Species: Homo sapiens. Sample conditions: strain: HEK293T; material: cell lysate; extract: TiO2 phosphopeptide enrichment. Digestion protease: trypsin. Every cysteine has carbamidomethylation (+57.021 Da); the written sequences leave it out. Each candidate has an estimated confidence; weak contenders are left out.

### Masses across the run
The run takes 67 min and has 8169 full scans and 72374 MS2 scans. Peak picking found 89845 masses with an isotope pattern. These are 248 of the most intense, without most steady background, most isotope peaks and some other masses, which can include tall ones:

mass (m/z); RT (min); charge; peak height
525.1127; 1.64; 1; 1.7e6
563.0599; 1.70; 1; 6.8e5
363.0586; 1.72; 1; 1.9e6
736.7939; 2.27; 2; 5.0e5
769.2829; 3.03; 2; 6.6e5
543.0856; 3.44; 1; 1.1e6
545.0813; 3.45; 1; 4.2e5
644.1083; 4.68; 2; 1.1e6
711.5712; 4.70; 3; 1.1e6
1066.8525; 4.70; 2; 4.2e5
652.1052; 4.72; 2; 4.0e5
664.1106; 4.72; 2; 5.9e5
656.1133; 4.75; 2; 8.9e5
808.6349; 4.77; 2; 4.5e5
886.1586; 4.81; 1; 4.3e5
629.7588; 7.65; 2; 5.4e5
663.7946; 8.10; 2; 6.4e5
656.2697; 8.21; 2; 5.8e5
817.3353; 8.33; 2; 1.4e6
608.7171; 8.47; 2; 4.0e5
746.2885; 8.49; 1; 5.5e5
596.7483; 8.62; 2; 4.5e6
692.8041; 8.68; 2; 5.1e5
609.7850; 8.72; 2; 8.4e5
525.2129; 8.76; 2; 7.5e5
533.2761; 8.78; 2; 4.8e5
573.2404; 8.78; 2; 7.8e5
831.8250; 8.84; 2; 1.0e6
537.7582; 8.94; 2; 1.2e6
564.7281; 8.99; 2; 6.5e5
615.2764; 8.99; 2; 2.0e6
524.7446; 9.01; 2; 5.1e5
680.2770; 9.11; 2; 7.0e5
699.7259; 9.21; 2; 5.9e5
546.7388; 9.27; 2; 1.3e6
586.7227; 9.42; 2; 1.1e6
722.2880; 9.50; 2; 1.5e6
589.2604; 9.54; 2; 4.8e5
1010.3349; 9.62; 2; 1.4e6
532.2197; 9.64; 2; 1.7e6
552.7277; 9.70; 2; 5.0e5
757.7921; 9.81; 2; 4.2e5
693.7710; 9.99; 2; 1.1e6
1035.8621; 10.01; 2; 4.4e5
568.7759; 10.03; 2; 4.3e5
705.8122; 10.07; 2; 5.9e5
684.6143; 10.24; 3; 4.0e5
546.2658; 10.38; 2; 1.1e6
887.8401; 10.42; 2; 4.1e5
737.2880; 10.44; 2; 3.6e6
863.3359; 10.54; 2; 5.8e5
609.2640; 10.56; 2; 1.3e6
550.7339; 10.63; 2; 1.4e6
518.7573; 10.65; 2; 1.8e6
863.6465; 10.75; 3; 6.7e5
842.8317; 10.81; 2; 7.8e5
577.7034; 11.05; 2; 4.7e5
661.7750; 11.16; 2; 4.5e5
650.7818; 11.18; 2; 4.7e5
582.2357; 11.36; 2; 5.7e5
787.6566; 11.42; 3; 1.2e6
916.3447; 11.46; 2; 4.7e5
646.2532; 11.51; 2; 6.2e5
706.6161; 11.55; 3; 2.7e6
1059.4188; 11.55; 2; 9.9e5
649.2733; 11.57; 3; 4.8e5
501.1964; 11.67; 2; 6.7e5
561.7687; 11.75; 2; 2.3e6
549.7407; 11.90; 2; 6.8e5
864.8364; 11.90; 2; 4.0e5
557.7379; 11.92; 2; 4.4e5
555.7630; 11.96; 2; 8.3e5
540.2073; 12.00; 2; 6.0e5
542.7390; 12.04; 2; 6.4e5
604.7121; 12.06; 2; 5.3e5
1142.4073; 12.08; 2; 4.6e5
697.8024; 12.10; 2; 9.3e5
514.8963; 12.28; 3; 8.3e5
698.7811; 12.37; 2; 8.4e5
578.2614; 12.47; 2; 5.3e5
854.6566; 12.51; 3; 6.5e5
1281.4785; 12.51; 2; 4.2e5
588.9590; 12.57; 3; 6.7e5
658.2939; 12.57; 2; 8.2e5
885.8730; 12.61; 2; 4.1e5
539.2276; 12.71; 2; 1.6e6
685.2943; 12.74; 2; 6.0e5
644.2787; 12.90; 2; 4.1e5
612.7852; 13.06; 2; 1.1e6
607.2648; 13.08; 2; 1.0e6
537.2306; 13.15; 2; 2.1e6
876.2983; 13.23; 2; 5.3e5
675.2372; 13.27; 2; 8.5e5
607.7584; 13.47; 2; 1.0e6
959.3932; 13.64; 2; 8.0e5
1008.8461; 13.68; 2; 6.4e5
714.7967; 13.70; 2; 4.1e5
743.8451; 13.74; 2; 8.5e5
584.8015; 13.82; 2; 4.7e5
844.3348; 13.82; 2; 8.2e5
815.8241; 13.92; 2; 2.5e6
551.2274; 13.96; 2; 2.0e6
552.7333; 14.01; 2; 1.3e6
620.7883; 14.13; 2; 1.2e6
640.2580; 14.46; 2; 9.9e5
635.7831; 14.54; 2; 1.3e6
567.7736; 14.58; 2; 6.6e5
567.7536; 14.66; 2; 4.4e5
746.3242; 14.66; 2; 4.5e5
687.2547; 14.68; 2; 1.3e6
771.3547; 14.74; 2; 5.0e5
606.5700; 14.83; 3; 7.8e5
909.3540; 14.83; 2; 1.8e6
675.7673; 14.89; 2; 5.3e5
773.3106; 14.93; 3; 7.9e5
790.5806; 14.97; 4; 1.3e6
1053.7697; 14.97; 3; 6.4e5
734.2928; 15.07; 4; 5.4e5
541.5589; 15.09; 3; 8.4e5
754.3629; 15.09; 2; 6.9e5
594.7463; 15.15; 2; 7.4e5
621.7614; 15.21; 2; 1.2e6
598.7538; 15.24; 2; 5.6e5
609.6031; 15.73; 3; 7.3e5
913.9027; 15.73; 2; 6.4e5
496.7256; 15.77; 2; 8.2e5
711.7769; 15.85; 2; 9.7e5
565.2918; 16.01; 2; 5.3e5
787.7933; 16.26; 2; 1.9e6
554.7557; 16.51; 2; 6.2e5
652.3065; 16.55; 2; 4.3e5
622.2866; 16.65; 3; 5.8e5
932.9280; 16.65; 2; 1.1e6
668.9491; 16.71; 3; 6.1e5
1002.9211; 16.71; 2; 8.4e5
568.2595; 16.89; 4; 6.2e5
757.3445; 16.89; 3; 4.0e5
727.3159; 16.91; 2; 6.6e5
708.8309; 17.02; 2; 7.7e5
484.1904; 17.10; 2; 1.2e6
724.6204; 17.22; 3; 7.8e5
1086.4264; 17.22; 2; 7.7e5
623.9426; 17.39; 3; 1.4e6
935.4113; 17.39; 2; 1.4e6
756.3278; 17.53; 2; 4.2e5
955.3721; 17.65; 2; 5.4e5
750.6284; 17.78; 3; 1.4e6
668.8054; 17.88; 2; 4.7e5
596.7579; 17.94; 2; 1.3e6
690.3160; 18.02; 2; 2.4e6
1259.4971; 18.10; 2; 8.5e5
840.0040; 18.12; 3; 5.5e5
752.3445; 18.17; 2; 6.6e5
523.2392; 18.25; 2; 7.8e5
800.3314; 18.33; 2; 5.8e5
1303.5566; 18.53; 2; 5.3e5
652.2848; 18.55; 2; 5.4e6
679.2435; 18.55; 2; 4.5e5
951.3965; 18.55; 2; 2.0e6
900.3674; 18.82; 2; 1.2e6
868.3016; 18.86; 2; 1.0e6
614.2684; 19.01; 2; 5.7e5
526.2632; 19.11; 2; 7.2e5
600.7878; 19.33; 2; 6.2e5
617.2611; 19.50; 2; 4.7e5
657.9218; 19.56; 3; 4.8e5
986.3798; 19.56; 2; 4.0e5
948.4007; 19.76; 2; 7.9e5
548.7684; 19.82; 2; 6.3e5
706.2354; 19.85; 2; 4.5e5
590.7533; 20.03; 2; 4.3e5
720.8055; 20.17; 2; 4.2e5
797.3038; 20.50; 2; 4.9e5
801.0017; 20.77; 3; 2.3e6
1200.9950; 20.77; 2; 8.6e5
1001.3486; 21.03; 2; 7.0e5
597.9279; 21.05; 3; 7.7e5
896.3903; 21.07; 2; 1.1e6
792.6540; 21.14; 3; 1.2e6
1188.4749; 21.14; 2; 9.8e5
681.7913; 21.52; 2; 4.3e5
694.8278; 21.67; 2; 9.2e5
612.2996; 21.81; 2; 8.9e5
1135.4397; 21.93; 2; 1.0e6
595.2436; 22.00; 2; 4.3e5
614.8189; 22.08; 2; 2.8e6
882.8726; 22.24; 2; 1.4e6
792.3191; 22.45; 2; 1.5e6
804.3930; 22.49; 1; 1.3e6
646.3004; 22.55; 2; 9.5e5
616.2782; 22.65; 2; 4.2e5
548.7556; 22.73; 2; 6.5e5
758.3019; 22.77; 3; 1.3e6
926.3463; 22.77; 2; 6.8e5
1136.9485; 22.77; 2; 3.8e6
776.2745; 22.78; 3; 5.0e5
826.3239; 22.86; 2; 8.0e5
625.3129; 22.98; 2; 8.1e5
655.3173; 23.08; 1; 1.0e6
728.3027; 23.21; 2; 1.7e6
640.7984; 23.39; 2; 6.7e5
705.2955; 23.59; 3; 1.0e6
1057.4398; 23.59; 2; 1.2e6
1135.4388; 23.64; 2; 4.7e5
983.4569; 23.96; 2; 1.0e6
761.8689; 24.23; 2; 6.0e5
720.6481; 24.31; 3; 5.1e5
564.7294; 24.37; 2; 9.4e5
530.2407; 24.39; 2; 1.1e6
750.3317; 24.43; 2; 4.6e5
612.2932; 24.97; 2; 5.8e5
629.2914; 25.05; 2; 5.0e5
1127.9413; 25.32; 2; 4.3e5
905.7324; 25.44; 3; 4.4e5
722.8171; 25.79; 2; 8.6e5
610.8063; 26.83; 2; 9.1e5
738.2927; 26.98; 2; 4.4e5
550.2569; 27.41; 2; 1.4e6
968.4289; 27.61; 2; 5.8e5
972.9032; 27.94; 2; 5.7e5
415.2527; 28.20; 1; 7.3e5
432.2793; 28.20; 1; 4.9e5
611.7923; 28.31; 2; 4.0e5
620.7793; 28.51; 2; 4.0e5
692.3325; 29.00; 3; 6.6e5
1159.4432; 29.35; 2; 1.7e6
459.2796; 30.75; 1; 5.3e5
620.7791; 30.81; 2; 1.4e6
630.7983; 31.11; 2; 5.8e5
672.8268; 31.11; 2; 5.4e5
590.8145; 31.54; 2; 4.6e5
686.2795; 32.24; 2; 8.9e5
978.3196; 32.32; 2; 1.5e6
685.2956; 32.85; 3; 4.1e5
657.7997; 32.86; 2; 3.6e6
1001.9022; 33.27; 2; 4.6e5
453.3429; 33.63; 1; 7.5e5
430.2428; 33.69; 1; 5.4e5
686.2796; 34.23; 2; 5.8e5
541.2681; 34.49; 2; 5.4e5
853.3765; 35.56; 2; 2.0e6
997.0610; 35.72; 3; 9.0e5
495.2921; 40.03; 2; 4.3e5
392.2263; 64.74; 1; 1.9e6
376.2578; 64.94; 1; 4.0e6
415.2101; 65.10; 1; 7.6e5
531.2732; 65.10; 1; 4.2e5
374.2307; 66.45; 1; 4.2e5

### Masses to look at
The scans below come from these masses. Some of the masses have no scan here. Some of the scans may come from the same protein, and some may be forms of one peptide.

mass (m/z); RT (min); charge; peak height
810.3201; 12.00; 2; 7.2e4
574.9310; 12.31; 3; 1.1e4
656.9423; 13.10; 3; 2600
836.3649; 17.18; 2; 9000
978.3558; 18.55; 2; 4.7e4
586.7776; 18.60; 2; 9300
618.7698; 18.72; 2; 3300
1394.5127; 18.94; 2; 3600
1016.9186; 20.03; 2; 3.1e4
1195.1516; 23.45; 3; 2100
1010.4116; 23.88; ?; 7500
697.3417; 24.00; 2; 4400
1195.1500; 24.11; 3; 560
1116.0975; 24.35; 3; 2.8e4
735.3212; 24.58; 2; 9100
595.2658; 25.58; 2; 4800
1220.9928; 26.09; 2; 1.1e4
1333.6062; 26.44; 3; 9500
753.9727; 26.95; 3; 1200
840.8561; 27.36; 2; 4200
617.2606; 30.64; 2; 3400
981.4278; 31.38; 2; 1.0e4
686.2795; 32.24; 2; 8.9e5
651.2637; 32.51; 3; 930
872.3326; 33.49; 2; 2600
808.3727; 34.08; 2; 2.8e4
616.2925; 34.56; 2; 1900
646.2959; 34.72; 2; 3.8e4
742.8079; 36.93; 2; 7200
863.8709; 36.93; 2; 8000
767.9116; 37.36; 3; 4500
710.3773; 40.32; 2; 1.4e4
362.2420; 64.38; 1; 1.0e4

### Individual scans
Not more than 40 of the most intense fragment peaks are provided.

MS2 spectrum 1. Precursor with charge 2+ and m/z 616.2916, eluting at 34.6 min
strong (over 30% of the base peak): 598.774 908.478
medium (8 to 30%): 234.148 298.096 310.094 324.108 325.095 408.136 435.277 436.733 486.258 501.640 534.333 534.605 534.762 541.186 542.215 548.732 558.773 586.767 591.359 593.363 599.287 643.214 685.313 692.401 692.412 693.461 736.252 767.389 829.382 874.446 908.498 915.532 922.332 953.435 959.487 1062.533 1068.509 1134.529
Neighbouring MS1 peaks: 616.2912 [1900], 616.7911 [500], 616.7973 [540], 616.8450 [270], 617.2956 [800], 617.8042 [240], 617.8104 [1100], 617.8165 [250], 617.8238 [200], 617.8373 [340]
Annotation:
- y3+, 435.277
- y4+, 534.333
- y9++, 534.762
- y5+, 591.359
- y6+, 692.412
- y8+, 908.478
- y9+, 1068.509
Candidates:
1. YCTDTGVLFR, probability 0.99

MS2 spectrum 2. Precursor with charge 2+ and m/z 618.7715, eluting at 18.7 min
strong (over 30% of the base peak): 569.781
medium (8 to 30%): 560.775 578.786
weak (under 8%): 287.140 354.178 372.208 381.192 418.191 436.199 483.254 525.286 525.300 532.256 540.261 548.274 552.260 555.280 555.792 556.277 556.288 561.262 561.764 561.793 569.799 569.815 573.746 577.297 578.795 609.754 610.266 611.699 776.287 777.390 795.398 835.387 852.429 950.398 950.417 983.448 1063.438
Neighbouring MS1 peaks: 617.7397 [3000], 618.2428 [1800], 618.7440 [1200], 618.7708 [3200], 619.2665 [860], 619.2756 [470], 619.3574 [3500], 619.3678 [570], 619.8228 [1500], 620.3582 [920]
Annotation:
- b2+, 287.140
- y10-H3PO4++, 483.254
- y4+, 525.300
- parent-H3PO4++, 569.781
- parent-H2O++, 609.754
- parent-NH3++, 610.266
- y8-H3PO4+, 795.398
- y9-H3PO4+, 852.429
- y9+, 950.398
Candidates:
1. [+42.0106]-MLGGSGS[+79.9663]HGRR, probability 0.30
2. [+42.0106]-MLGGS[+79.9663]GSHGRR, probability 0.25
Localization is not certain.

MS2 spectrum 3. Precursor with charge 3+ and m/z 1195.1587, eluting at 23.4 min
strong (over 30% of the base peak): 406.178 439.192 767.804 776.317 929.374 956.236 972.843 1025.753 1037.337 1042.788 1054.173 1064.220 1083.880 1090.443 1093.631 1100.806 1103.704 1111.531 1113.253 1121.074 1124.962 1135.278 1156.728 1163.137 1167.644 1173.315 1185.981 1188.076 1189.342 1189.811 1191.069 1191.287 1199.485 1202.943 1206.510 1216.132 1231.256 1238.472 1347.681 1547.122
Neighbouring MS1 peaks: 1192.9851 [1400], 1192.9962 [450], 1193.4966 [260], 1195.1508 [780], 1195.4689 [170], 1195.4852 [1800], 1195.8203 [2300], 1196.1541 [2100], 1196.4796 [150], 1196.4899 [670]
Annotation:
- b4+, 406.178
- y17++, 929.374
- y23++, 1199.485
Candidates:
1. QGGYSQSNYNSPGSGQNYSGPPSSY[+79.9663]QSSQGGYGR, probability 0.20
2. QGGYSQSNYNSPGSGQNY[+79.9663]SGPPSSYQSSQGGYGR, probability 0.10
3. QGGYSQSNYNSPGSGQNYSGPPSSYQSSQGGY[+79.9663]GR, probability 0.05
4. QGGYSQSNYNSPGSGQNYSGPPSSYQSS[+79.9663]QGGYGR, probability 0.05
Localization is not certain.

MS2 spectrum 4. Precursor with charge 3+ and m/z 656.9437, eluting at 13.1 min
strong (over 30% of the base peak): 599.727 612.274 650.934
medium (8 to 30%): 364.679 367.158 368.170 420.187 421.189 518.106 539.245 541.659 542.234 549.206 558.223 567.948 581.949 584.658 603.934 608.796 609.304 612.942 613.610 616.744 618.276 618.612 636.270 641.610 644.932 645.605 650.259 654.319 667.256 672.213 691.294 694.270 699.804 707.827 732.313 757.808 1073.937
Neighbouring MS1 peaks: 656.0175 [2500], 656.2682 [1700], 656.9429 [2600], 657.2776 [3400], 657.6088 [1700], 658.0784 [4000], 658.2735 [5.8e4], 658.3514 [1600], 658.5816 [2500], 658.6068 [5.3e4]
Annotation:
- b4-NH3+, 367.158
- y15+++, 558.223
- y10++, 599.727
- y11++, 650.259
- parent-H2O+++, 650.934
- y6+, 732.313
- y13++, 757.808
Candidates:
1. QPASAQSTPSTT[+79.9663]PHSS[+79.9663]PK, probability 0.20
2. QPASAQSTPS[+79.9663]TTPHSS[+79.9663]PK, probability 0.10
3. QPASAQSTPSTT[+79.9663]PHS[+79.9663]SPK, probability 0.05
4. QPASAQSTPST[+79.9663]TPHSS[+79.9663]PK, probability 0.05
Localization is not certain.

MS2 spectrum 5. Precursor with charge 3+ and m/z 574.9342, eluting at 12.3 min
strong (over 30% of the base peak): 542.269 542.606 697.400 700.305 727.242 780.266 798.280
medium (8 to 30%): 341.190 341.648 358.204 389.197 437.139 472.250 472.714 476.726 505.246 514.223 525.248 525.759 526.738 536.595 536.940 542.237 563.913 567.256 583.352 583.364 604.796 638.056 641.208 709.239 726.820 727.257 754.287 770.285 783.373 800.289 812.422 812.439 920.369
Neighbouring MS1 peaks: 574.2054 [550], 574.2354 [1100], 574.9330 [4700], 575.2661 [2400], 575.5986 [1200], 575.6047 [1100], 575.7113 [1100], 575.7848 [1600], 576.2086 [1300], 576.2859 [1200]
Annotation:
- y3+, 358.204
- b5-H3PO4+, 542.237
- parent-H3PO4+++, 542.269
- parent-H3PO4+++ M+1, 542.606
- y5+, 583.352
- y6+, 697.400
- b7-H3PO4+, 700.305
- b6-H2O+, 709.239
- y13++, 726.820
- b6+, 727.242
- a7+, 770.285
- b7-H2O+, 780.266
- b7+, 798.280
- y7+, 812.422
Candidates:
1. RNSS[+79.9663]DSAIDNPKPNK, probability 0.55
2. RNS[+79.9663]SDSAIDNPKPNK, probability 0.45
Localization is not certain.

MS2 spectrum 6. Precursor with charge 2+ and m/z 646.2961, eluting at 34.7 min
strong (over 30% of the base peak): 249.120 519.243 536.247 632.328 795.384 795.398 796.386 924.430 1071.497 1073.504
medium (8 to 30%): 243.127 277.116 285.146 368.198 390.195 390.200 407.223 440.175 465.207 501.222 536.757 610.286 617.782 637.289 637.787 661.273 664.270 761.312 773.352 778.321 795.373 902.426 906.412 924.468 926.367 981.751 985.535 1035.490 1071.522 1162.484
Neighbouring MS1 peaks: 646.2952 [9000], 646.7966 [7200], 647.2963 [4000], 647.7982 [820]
Annotation:
- int(FE), 277.116
- y3+, 390.200
- y4-H2O+, 501.222
- y4+, 519.243
- y8++, 536.247
- y9++, 617.782
- y5+, 632.328
- parent-H2O++, 637.289
- parent-NH3++, 637.787
- b6+, 773.352
- y6+, 795.384
- y7-H2O+, 906.412
- y7+, 924.430
- y8+, 1071.497
Candidates:
1. GYFEYIEENK, probability 0.99

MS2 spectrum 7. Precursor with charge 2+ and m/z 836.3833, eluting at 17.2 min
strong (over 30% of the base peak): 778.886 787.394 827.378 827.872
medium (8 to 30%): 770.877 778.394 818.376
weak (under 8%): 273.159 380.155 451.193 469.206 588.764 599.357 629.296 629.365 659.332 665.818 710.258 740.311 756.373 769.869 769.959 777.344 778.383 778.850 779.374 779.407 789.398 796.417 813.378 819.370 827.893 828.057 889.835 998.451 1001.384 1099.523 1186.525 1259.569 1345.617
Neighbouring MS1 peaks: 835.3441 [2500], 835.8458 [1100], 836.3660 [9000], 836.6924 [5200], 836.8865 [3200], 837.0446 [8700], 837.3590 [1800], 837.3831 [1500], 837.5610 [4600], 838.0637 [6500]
Annotation:
- y3-H3PO4+, 273.159
- b5-NH3+, 469.206
- y12++, 629.296
- y6-H3PO4+, 629.365
- y14-H3PO4++, 659.332
- parent-H3PO4++, 787.394
- parent-H2O++, 827.378
- parent-NH3++, 827.872
- y9+, 998.451
- y10+, 1099.523
- y11+, 1186.525
Candidates:
1. QQASASTDGVDKLS[+79.9663]GK, probability 0.90

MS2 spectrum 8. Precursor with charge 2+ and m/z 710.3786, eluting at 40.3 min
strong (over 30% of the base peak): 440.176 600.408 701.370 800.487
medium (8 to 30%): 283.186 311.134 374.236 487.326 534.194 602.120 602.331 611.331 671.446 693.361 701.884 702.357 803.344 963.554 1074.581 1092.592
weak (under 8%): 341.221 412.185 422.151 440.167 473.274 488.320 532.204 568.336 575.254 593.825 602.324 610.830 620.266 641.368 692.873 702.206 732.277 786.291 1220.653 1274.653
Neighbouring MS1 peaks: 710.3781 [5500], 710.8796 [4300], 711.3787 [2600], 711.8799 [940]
Annotation:
- b3-NH3+, 311.134
- int(LLN), 341.221
- y3+, 374.236
- b4-NH3+, 440.176
- y8-H2O++, 473.274
- y4+, 487.326
- y5+, 600.408
- y10++, 610.830
- b5+, 620.266
- y6+, 671.446
- parent-H2O++, 701.370
- b6-NH3+, 732.277
- y7+, 800.487
- y8+, 963.554
- y9-H2O+, 1074.581
- y9+, 1092.592
- y10+, 1220.653
- y11-NH3+, 1274.653
Candidates:
1. QAQEYEALLNIK, probability 0.99

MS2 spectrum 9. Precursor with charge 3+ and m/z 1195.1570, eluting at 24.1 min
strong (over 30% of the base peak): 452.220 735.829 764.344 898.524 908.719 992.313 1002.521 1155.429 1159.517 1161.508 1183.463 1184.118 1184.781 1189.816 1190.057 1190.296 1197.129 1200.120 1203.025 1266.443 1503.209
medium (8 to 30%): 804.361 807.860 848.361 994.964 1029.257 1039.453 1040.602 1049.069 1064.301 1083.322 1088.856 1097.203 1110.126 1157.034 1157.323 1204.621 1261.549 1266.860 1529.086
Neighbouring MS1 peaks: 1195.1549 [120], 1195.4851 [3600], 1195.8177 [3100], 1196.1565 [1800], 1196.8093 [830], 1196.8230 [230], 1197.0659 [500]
Annotation:
- y4+, 452.220
- y14++, 735.829
- y15++, 764.344
- y16++, 807.860
- y23++, 1159.517
- y24++, 1203.025
- b11+, 1266.443
Candidates:
1. QGGY[+79.9663]SQSNYNSPGSGQNYSGPPSSYQSSQGGYGR, probability 0.30
2. QGGYSQSNY[+79.9663]NSPGSGQNYSGPPSSYQSSQGGYGR, probability 0.25
Localization is not certain.

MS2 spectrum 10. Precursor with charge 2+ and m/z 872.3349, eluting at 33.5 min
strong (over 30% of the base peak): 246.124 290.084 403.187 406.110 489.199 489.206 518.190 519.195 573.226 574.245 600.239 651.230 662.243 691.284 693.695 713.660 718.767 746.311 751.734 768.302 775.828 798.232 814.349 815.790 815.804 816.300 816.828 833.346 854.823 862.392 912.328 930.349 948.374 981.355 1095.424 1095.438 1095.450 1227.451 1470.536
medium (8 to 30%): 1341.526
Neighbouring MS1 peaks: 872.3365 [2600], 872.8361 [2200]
Annotation:
- a2+, 246.124
- y3+, 489.206
- b4+, 518.190
- y4-H2O+, 600.239
- y10-H2O++, 662.243
- y5+, 746.311
- y12++, 815.790
- y6+, 833.346
- y7-H2O+, 930.349
- y7+, 948.374
- y8+, 1095.438
- y10+, 1341.526
- y11+, 1470.536
Candidates:
1. ICEDMFDSQEY[+79.9663]VK, probability 0.99

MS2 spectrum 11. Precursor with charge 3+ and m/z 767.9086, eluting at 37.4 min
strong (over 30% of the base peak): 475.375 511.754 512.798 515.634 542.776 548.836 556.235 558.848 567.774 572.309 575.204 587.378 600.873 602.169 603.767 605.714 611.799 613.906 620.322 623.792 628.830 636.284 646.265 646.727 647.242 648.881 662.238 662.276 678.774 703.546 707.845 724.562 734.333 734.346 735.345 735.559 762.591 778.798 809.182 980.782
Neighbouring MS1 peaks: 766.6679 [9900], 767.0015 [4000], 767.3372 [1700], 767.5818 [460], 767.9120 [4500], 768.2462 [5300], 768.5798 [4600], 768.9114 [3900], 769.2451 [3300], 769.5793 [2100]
Annotation: nothing assigned
Candidates: not identified

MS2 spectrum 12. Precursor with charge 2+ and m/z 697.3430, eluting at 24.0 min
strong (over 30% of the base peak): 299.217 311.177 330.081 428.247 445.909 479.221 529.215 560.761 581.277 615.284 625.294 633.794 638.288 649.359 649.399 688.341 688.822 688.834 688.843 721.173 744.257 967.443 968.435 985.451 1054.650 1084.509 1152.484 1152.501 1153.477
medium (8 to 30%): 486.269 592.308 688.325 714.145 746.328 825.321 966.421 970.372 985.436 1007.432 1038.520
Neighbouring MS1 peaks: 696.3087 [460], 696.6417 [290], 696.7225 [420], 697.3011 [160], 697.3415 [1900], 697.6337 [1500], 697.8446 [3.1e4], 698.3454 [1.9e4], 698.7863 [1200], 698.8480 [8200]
Annotation:
- b4+, 428.247
- b11-H2O++, 615.284
- parent-H2O++, 688.341
- parent-NH3++, 688.834
- y8+, 966.421
- b9-H2O+, 967.443
- b9+, 985.436
- b10+, 1084.509
- y10+, 1152.501
Candidates:
1. KIGEGTY[+79.9663]GVVYK, probability 0.35

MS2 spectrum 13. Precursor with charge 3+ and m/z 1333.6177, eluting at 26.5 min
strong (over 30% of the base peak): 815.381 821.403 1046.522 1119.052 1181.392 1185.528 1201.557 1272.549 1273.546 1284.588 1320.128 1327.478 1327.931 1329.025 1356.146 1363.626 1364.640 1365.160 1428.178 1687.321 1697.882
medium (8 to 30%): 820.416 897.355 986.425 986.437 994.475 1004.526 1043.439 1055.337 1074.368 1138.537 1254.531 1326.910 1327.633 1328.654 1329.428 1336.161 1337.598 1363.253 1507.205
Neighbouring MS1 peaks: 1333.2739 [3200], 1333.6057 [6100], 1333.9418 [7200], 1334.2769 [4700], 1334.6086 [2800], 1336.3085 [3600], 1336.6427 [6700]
Annotation:
- y15++, 815.381
- y7+, 820.416
- b8-H2O+, 897.355
- b9+, 986.425
- b10+, 1043.439
- y22++, 1201.557
- b12-H2O+, 1254.531
- b12+, 1272.549
- b12+ M+1, 1273.546
- y12+, 1327.633
- y25++, 1363.626
Candidates:
1. NVQQDNSEAGTQPQVQTDAQQTSQSPPSPELTSEENK via the M+1 peak, probability 0.50

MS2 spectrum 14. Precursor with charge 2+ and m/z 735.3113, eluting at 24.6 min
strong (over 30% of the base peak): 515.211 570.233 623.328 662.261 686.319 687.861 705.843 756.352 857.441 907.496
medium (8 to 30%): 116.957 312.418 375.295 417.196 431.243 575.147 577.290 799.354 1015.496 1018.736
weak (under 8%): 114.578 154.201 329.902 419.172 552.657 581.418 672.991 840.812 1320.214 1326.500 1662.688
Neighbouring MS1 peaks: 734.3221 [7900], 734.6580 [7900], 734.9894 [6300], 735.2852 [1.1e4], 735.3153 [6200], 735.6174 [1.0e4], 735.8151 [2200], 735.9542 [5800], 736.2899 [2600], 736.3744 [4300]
Annotation:
- b3+, 419.172
- b11++, 662.261
- parent-H3PO4++, 686.319
- b6+, 756.352
Candidates:
1. DRM[+15.9949]TVHS[+79.9663]GQTNK, probability 0.20
2. DRM[+15.9949]TVHSGQT[+79.9663]NK, probability 0.05
Localization is not certain.

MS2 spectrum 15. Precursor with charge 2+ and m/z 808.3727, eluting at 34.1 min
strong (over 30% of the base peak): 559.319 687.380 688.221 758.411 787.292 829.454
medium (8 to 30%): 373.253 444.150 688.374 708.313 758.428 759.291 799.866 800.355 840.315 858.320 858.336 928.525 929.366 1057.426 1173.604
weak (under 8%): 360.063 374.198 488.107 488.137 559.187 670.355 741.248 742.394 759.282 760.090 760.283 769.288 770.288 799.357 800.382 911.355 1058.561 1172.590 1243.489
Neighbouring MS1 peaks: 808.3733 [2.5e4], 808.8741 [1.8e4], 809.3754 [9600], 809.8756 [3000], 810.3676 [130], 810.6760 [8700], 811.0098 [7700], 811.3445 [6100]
Annotation:
- y3+, 373.253
- b3+, 444.150
- int(Y[+79.9663]DE), 488.107
- b4+, 559.187
- y5+, 559.319
- y6-NH3+, 670.355
- y6+, 687.380
- b5+, 688.221
- y12++, 708.313
- y7+, 758.411
- a6+, 759.291
- b6-H2O+, 769.288
- b6+, 787.292
- parent-H2O++, 799.357
- parent-NH3++, 799.866
- y8+, 829.454
- b7-H2O+, 840.315
- b7+, 858.320
- b8-H2O+, 911.355
- y9+, 928.525
- b8+, 929.366
- b9+, 1057.426
- y11+, 1172.590
- b11+, 1243.489
Candidates:
1. SLY[+79.9663]DEVAAQGEVVR, probability 0.99

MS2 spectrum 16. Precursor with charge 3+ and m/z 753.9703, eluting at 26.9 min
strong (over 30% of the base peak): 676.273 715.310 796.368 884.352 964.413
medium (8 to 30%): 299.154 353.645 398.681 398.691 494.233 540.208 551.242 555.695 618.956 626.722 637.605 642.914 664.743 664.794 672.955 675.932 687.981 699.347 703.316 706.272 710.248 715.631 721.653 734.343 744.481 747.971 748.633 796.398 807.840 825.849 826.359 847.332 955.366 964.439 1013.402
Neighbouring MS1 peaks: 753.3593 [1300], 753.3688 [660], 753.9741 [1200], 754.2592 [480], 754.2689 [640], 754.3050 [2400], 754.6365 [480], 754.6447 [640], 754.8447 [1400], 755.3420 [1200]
Annotation:
- y7++, 398.691
- y17+++, 642.914
- y18+++, 675.932
- y18+++ M+1, 676.273
- parent-H2O+++, 747.971
- y7+, 796.368
- y17-NH3++, 955.366
- y18-H3PO4++, 964.413
- y18++, 1013.402
Candidates:
1. FSVCGSSQESDS[+79.9663]LPNSAHDR, probability 0.25
2. FSVCGSSQES[+79.9663]DSLPNSAHDR, probability 0.20
3. FSVCGS[+79.9663]SQESDSLPNSAHDR, probability 0.05
4. FSVCGSS[+79.9663]QESDSLPNSAHDR, probability 0.05
Localization is not certain.

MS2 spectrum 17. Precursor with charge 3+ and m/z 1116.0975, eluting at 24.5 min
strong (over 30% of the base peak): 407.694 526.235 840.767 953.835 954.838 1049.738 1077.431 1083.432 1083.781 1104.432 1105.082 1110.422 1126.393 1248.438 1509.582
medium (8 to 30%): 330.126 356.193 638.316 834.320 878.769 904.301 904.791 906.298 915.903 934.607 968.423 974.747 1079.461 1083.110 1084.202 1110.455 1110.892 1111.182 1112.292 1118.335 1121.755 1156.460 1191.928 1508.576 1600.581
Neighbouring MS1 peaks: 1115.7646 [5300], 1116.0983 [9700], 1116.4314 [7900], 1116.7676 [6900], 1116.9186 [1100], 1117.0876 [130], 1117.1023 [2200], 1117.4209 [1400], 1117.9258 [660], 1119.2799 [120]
Annotation: nothing assigned
Candidates: no confident match

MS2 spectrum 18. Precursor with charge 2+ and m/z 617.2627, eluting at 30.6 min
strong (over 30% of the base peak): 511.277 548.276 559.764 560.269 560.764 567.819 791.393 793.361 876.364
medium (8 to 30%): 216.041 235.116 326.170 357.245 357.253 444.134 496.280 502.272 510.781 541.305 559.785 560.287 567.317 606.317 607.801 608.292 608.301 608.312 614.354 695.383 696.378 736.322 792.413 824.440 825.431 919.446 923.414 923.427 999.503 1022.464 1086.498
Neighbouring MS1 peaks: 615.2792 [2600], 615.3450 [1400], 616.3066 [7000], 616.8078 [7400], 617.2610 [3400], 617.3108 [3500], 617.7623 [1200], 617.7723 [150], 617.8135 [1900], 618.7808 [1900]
Annotation:
- a1+, 216.041
- y6+, 791.393
- y7+, 919.446
Candidates:
1. Y[+79.9663]AQWEESLK, probability 0.85
2. YAQWEES[+79.9663]LK, probability 0.05
Localization is not certain.

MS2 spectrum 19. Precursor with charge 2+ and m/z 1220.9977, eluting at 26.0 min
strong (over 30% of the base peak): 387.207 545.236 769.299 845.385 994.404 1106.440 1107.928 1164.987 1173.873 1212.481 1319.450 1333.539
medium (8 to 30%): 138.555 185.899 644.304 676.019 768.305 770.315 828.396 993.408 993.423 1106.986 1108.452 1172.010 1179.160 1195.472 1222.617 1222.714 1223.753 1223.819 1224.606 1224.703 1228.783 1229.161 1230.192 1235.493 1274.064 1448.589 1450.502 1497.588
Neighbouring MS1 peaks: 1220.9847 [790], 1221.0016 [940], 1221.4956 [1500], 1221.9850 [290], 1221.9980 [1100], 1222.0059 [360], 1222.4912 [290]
Annotation:
- b5+, 545.236
- b6+, 644.304
- y6+, 768.305
- b8+, 845.385
- y8+, 993.408
- y8+ M+1, 994.404
- y20++, 1106.440
- y9+, 1108.452
- parent-H3PO4++, 1172.010
- y10+, 1195.472
- parent-NH3++, 1212.481
- b13+, 1333.539
- b14+, 1448.589
Candidates:
1. TQPSMVSNPGSCSDPQPS[+79.9663]PEMK, probability 0.70

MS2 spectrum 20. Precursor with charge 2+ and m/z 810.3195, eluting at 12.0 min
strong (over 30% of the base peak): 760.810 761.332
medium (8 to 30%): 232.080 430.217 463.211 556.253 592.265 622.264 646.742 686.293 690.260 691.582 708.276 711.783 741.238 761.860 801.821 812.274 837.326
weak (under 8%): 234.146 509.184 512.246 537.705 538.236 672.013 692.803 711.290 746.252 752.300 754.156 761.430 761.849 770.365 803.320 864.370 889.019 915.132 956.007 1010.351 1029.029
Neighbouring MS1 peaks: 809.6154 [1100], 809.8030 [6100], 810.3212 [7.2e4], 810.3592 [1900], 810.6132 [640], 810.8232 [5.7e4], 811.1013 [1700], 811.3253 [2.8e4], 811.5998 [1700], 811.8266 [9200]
Annotation: nothing assigned
Candidates: not identified

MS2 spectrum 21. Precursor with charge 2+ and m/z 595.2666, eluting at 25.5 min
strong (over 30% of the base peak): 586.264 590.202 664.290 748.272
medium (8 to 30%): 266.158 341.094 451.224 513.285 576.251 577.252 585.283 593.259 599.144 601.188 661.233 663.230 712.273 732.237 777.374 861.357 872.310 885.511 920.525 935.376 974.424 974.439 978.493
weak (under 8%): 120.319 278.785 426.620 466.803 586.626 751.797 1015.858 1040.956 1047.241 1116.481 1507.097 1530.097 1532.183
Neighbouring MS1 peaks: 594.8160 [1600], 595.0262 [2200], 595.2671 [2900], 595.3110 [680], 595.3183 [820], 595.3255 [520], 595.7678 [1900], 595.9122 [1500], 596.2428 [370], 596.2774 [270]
Annotation:
- parent-H2O++, 586.264
- y4+, 590.202
- y5+, 661.233
- y6+, 748.272
- y7+, 861.357
- y8+, 974.439
Candidates:
1. QSLISAGDY[+79.9663]R, probability 0.99

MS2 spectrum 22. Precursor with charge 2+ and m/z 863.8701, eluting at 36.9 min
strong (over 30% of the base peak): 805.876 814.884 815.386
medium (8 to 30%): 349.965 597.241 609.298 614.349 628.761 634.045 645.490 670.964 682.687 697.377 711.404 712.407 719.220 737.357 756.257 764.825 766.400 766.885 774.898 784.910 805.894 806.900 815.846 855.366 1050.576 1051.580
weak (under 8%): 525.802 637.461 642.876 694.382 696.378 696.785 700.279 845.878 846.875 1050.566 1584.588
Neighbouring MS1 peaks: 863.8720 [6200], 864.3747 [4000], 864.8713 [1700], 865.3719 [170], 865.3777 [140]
Annotation:
- y8++, 525.802
- y9++, 609.298
- y4+, 614.349
- y5-NH3+, 694.382
- y5+, 711.404
- parent-H3PO4++, 814.884
- parent-H3PO4++ M+1, 815.386
- parent-NH3++, 855.366
- y8+, 1050.576
- y8+ M+1, 1051.580
Candidates:
1. SSPAS[+79.9663]S[+79.9663]PELPWRPR, probability 0.35
2. SS[+79.9663]PASS[+79.9663]PELPWRPR, probability 0.35
3. S[+79.9663]SPASS[+79.9663]PELPWRPR, probability 0.15
Localization is not certain.

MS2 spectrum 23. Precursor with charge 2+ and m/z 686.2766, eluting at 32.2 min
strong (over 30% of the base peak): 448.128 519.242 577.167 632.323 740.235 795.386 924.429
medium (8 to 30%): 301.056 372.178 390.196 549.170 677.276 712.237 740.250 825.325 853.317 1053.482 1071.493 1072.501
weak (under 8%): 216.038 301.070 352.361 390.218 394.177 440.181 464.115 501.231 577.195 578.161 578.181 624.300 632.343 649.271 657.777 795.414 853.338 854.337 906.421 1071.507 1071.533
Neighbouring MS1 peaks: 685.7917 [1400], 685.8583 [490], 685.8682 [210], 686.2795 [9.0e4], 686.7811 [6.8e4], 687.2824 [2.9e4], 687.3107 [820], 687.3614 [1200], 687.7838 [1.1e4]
Relative to scan 6, this peptide measures about 79.96 Da heavier. Shared peaks include that scan's y3+, y4+, y5+, y6+, y7+ and y8+. Moved by the same mass, divided by the ion's charge: scan 6's b6+ to 853.317, y9++ to 657.777.
Annotation:
- b2+, 301.056
- int(IEE), 372.178
- y3+, 390.196
- int(FEY), 440.181
- b3+, 448.128
- y4-H2O+, 501.231
- y4+, 519.242
- a4+, 549.170
- b4+, 577.167
- y5+, 632.323
- y9++, 657.777
- parent-H2O++, 677.276
- a5+, 712.237
- b5+, 740.235
- y6+, 795.386
- a6+, 825.325
- b6+, 853.317
- y7-H2O+, 906.421
- y7+, 924.429
- y8-H2O+, 1053.482
- y8+, 1071.493
Candidates:
1. GY[+79.9663]FEYIEENK, probability 0.99

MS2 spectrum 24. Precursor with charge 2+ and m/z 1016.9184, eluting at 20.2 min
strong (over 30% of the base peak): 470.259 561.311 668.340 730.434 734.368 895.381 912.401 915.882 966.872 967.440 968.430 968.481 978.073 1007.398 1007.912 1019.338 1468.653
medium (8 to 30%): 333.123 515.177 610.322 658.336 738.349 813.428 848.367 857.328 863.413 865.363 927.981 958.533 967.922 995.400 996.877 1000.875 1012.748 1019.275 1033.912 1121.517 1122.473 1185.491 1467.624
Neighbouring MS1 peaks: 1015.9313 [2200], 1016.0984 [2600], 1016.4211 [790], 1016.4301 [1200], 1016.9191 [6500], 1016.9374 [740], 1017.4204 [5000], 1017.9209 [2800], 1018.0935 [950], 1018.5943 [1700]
Annotation: nothing assigned
Candidates: no peptide assigned

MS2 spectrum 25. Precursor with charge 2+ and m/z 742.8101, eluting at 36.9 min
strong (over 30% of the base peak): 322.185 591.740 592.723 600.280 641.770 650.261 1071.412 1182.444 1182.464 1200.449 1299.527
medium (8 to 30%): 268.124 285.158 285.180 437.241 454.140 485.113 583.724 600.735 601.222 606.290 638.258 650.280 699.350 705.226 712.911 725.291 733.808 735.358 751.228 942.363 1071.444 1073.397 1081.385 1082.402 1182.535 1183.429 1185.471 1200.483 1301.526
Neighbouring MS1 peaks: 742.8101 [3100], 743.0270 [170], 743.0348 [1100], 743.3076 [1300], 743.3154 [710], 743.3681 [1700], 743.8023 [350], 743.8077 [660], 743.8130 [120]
Annotation:
- b3-NH3+, 268.124
- b3+, 285.158
- y2+, 322.185
- y8-H2O++, 591.740
- y4+, 600.280
- y8++, 600.735
- y9++, 650.261
- y5+, 699.350
- parent-H2O++, 733.808
- y6+, 942.363
- y7+, 1071.412
- y8-H2O+, 1182.444
- y8-NH3+, 1183.429
- y8+, 1200.449
- y9+, 1299.527
Candidates:
1. NAVEEY[+79.9663]VYDFR, probability 0.99

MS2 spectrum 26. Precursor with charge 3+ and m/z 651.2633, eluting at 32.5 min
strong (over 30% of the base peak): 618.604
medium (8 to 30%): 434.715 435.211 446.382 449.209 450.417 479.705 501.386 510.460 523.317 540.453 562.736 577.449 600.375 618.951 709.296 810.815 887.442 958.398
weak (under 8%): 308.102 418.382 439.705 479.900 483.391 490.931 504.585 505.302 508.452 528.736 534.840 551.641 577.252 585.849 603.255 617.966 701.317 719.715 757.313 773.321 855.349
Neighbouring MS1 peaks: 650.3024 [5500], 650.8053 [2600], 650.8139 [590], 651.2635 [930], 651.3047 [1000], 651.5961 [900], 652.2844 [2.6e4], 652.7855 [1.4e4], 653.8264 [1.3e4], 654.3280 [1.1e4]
Annotation:
- y7++, 479.705
- y9-H3PO4++, 562.736
- b10-H3PO4++, 577.252
- parent-H3PO4+++, 618.604
- y5+, 701.317
- y7+, 958.398
Candidates:
1. DERETVS[+79.9663]PPCFDEYK, probability 0.60

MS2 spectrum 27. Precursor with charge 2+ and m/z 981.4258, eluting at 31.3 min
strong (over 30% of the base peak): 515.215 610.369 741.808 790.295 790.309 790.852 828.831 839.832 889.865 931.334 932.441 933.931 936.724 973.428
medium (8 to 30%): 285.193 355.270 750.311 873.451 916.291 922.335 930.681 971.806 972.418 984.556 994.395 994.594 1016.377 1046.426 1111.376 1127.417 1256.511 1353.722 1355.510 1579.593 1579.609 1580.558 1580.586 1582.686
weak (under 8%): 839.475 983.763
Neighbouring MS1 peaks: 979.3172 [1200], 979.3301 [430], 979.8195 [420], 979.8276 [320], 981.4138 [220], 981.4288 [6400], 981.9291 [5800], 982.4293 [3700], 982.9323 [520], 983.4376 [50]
Annotation: nothing assigned
Candidates: no confident match

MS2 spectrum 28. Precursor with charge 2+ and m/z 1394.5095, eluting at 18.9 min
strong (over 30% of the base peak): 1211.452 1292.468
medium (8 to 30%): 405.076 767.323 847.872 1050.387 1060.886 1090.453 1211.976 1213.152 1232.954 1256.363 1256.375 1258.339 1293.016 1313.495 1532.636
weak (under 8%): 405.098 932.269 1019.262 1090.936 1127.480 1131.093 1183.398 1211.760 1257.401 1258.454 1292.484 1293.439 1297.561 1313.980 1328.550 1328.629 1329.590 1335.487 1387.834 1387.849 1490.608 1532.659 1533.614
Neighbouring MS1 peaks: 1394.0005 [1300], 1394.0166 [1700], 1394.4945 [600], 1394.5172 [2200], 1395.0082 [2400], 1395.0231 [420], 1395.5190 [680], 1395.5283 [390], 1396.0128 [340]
Annotation: nothing assigned
Candidates: unidentified

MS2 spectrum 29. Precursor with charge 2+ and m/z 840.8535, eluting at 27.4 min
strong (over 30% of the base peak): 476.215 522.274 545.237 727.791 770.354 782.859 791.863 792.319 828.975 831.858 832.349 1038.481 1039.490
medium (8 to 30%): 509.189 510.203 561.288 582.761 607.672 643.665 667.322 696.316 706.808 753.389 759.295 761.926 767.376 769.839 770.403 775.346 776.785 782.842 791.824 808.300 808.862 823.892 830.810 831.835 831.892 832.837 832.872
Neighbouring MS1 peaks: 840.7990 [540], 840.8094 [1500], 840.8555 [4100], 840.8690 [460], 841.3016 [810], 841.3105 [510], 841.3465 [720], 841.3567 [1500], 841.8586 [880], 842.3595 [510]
Annotation:
- b4+, 476.215
- y4+, 522.274
- b5-H3PO4+, 545.237
- y7+, 767.376
- parent-H3PO4++, 791.863
- parent-H2O++, 831.858
- parent-NH3++, 832.349
- y10+, 1038.481
Candidates:
1. VQM[+15.9949]TS[+79.9663]PSSTGSPMFK, probability 0.75
2. VQM[+15.9949]T[+79.9663]SPSSTGSPMFK, probability 0.15
Localization is not certain.

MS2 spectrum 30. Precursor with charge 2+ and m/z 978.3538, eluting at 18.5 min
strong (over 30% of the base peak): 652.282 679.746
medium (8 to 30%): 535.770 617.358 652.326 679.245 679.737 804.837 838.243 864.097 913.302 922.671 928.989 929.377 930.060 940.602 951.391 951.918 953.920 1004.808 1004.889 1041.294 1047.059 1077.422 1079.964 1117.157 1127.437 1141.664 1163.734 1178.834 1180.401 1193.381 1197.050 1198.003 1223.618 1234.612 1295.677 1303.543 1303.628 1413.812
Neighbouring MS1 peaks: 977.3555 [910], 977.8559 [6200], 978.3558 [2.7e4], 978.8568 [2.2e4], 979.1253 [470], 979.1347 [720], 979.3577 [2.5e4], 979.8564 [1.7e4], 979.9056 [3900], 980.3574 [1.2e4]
Annotation: nothing assigned
Candidates: unknown

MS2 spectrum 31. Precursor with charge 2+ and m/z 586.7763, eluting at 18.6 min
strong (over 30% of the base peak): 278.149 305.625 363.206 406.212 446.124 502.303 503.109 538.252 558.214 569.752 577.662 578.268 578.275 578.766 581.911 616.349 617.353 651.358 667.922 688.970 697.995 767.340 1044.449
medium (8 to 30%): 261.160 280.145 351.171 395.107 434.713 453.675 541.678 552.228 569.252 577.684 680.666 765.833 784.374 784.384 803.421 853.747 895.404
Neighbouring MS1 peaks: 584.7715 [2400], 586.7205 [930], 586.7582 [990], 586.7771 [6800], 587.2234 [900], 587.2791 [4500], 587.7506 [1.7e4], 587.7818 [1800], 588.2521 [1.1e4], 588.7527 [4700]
Annotation:
- y2+, 278.149
- y3+, 406.212
- parent-NH3++, 578.268
- y5+, 616.349
- b6+, 767.340
- y7-NH3+, 784.384
- b7+, 895.404
- y8+, 1044.449
Candidates:
1. KY[+79.9663]GQPIQMK, probability 0.90

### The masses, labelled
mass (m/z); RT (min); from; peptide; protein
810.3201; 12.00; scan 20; unassigned; -
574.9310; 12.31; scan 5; RNSS[+79.9663]DSAIDNPKPNK (site uncertain); ATRX
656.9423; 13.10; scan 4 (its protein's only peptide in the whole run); QPASAQSTPSTT[+79.9663]PHSS[+79.9663]PK (only a guess); KIAA1191, if the peptide is right (rests on one peptide)
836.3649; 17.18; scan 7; QQASASTDGVDKLS[+79.9663]GK; ATRX
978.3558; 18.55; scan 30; unassigned; -
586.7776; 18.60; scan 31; KY[+79.9663]GQPIQMK; HSPA4L
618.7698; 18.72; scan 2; [+42.0106]-MLGGSGS[+79.9663]HGRR (only a guess); CALD1, if the peptide is right
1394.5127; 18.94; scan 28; unassigned; -
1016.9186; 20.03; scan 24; unassigned; -
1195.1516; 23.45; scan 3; QGGYSQSNYNSPGSGQNYSGPPSSY[+79.9663]QSSQGGYGR (only a guess); ILF3, if the peptide is right
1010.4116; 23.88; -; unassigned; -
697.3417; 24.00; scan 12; KIGEGTY[+79.9663]GVVYK (only a guess); CDK1 (or a close relative), if the peptide is right
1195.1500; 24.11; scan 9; QGGY[+79.9663]SQSNYNSPGSGQNYSGPPSSYQSSQGGYGR (only a guess); ILF3, if the peptide is right
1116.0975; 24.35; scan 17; unassigned; -
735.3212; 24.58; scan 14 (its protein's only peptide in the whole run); DRM[+15.9949]TVHS[+79.9663]GQTNK (only a guess); SEZ6L, if the peptide is right (rests on one peptide)
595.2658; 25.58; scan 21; QSLISAGDY[+79.9663]R; SMARCA1
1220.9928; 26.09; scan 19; TQPSMVSNPGSCSDPQPS[+79.9663]PEMK (uncertain); MKRN2, if the peptide is right
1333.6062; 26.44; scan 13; NVQQDNSEAGTQPQVQTDAQQTSQSPPSPELTSEENK via the M+1 peak (only a guess); HSPH1, if the peptide is right
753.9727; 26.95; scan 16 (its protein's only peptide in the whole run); FSVCGSSQESDS[+79.9663]LPNSAHDR (only a guess); FIGNL1, if the peptide is right (rests on one peptide)
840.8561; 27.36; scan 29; VQM[+15.9949]TS[+79.9663]PSSTGSPMFK (site uncertain); NUP153
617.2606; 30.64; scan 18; Y[+79.9663]AQWEESLK (site uncertain); CRNKL1
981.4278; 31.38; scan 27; unassigned; -
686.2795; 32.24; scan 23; GY[+79.9663]FEYIEENK; HNRNPU
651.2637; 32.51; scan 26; DERETVS[+79.9663]PPCFDEYK (uncertain); PRDM2, if the peptide is right
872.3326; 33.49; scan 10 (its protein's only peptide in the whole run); ICEDMFDSQEY[+79.9663]VK; ZNF451 (rests on one peptide)
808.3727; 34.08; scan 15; SLY[+79.9663]DEVAAQGEVVR; EPRS1
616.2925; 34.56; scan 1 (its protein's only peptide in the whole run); YCTDTGVLFR; PEPD (rests on one peptide)
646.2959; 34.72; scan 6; GYFEYIEENK; HNRNPU
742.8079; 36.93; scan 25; NAVEEY[+79.9663]VYDFR; HSPA4L
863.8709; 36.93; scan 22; SSPAS[+79.9663]S[+79.9663]PELPWRPR (site uncertain); FAM53C
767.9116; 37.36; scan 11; unassigned; -
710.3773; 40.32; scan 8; QAQEYEALLNIK; KRT18 (or a close relative)
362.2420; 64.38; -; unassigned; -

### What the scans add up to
- Scans 5 and 7: 2 peptides of Transcriptional regulator ATRX (ATRX, P46100). These scans cover residues 701-715 and 912-927 of its 2492 residues.
- Scans 25 and 31: 2 peptides of Heat shock 70 kDa protein 4L (HSPA4L, O95757). These scans cover residues 622-632 and 683-691 of its 839 residues.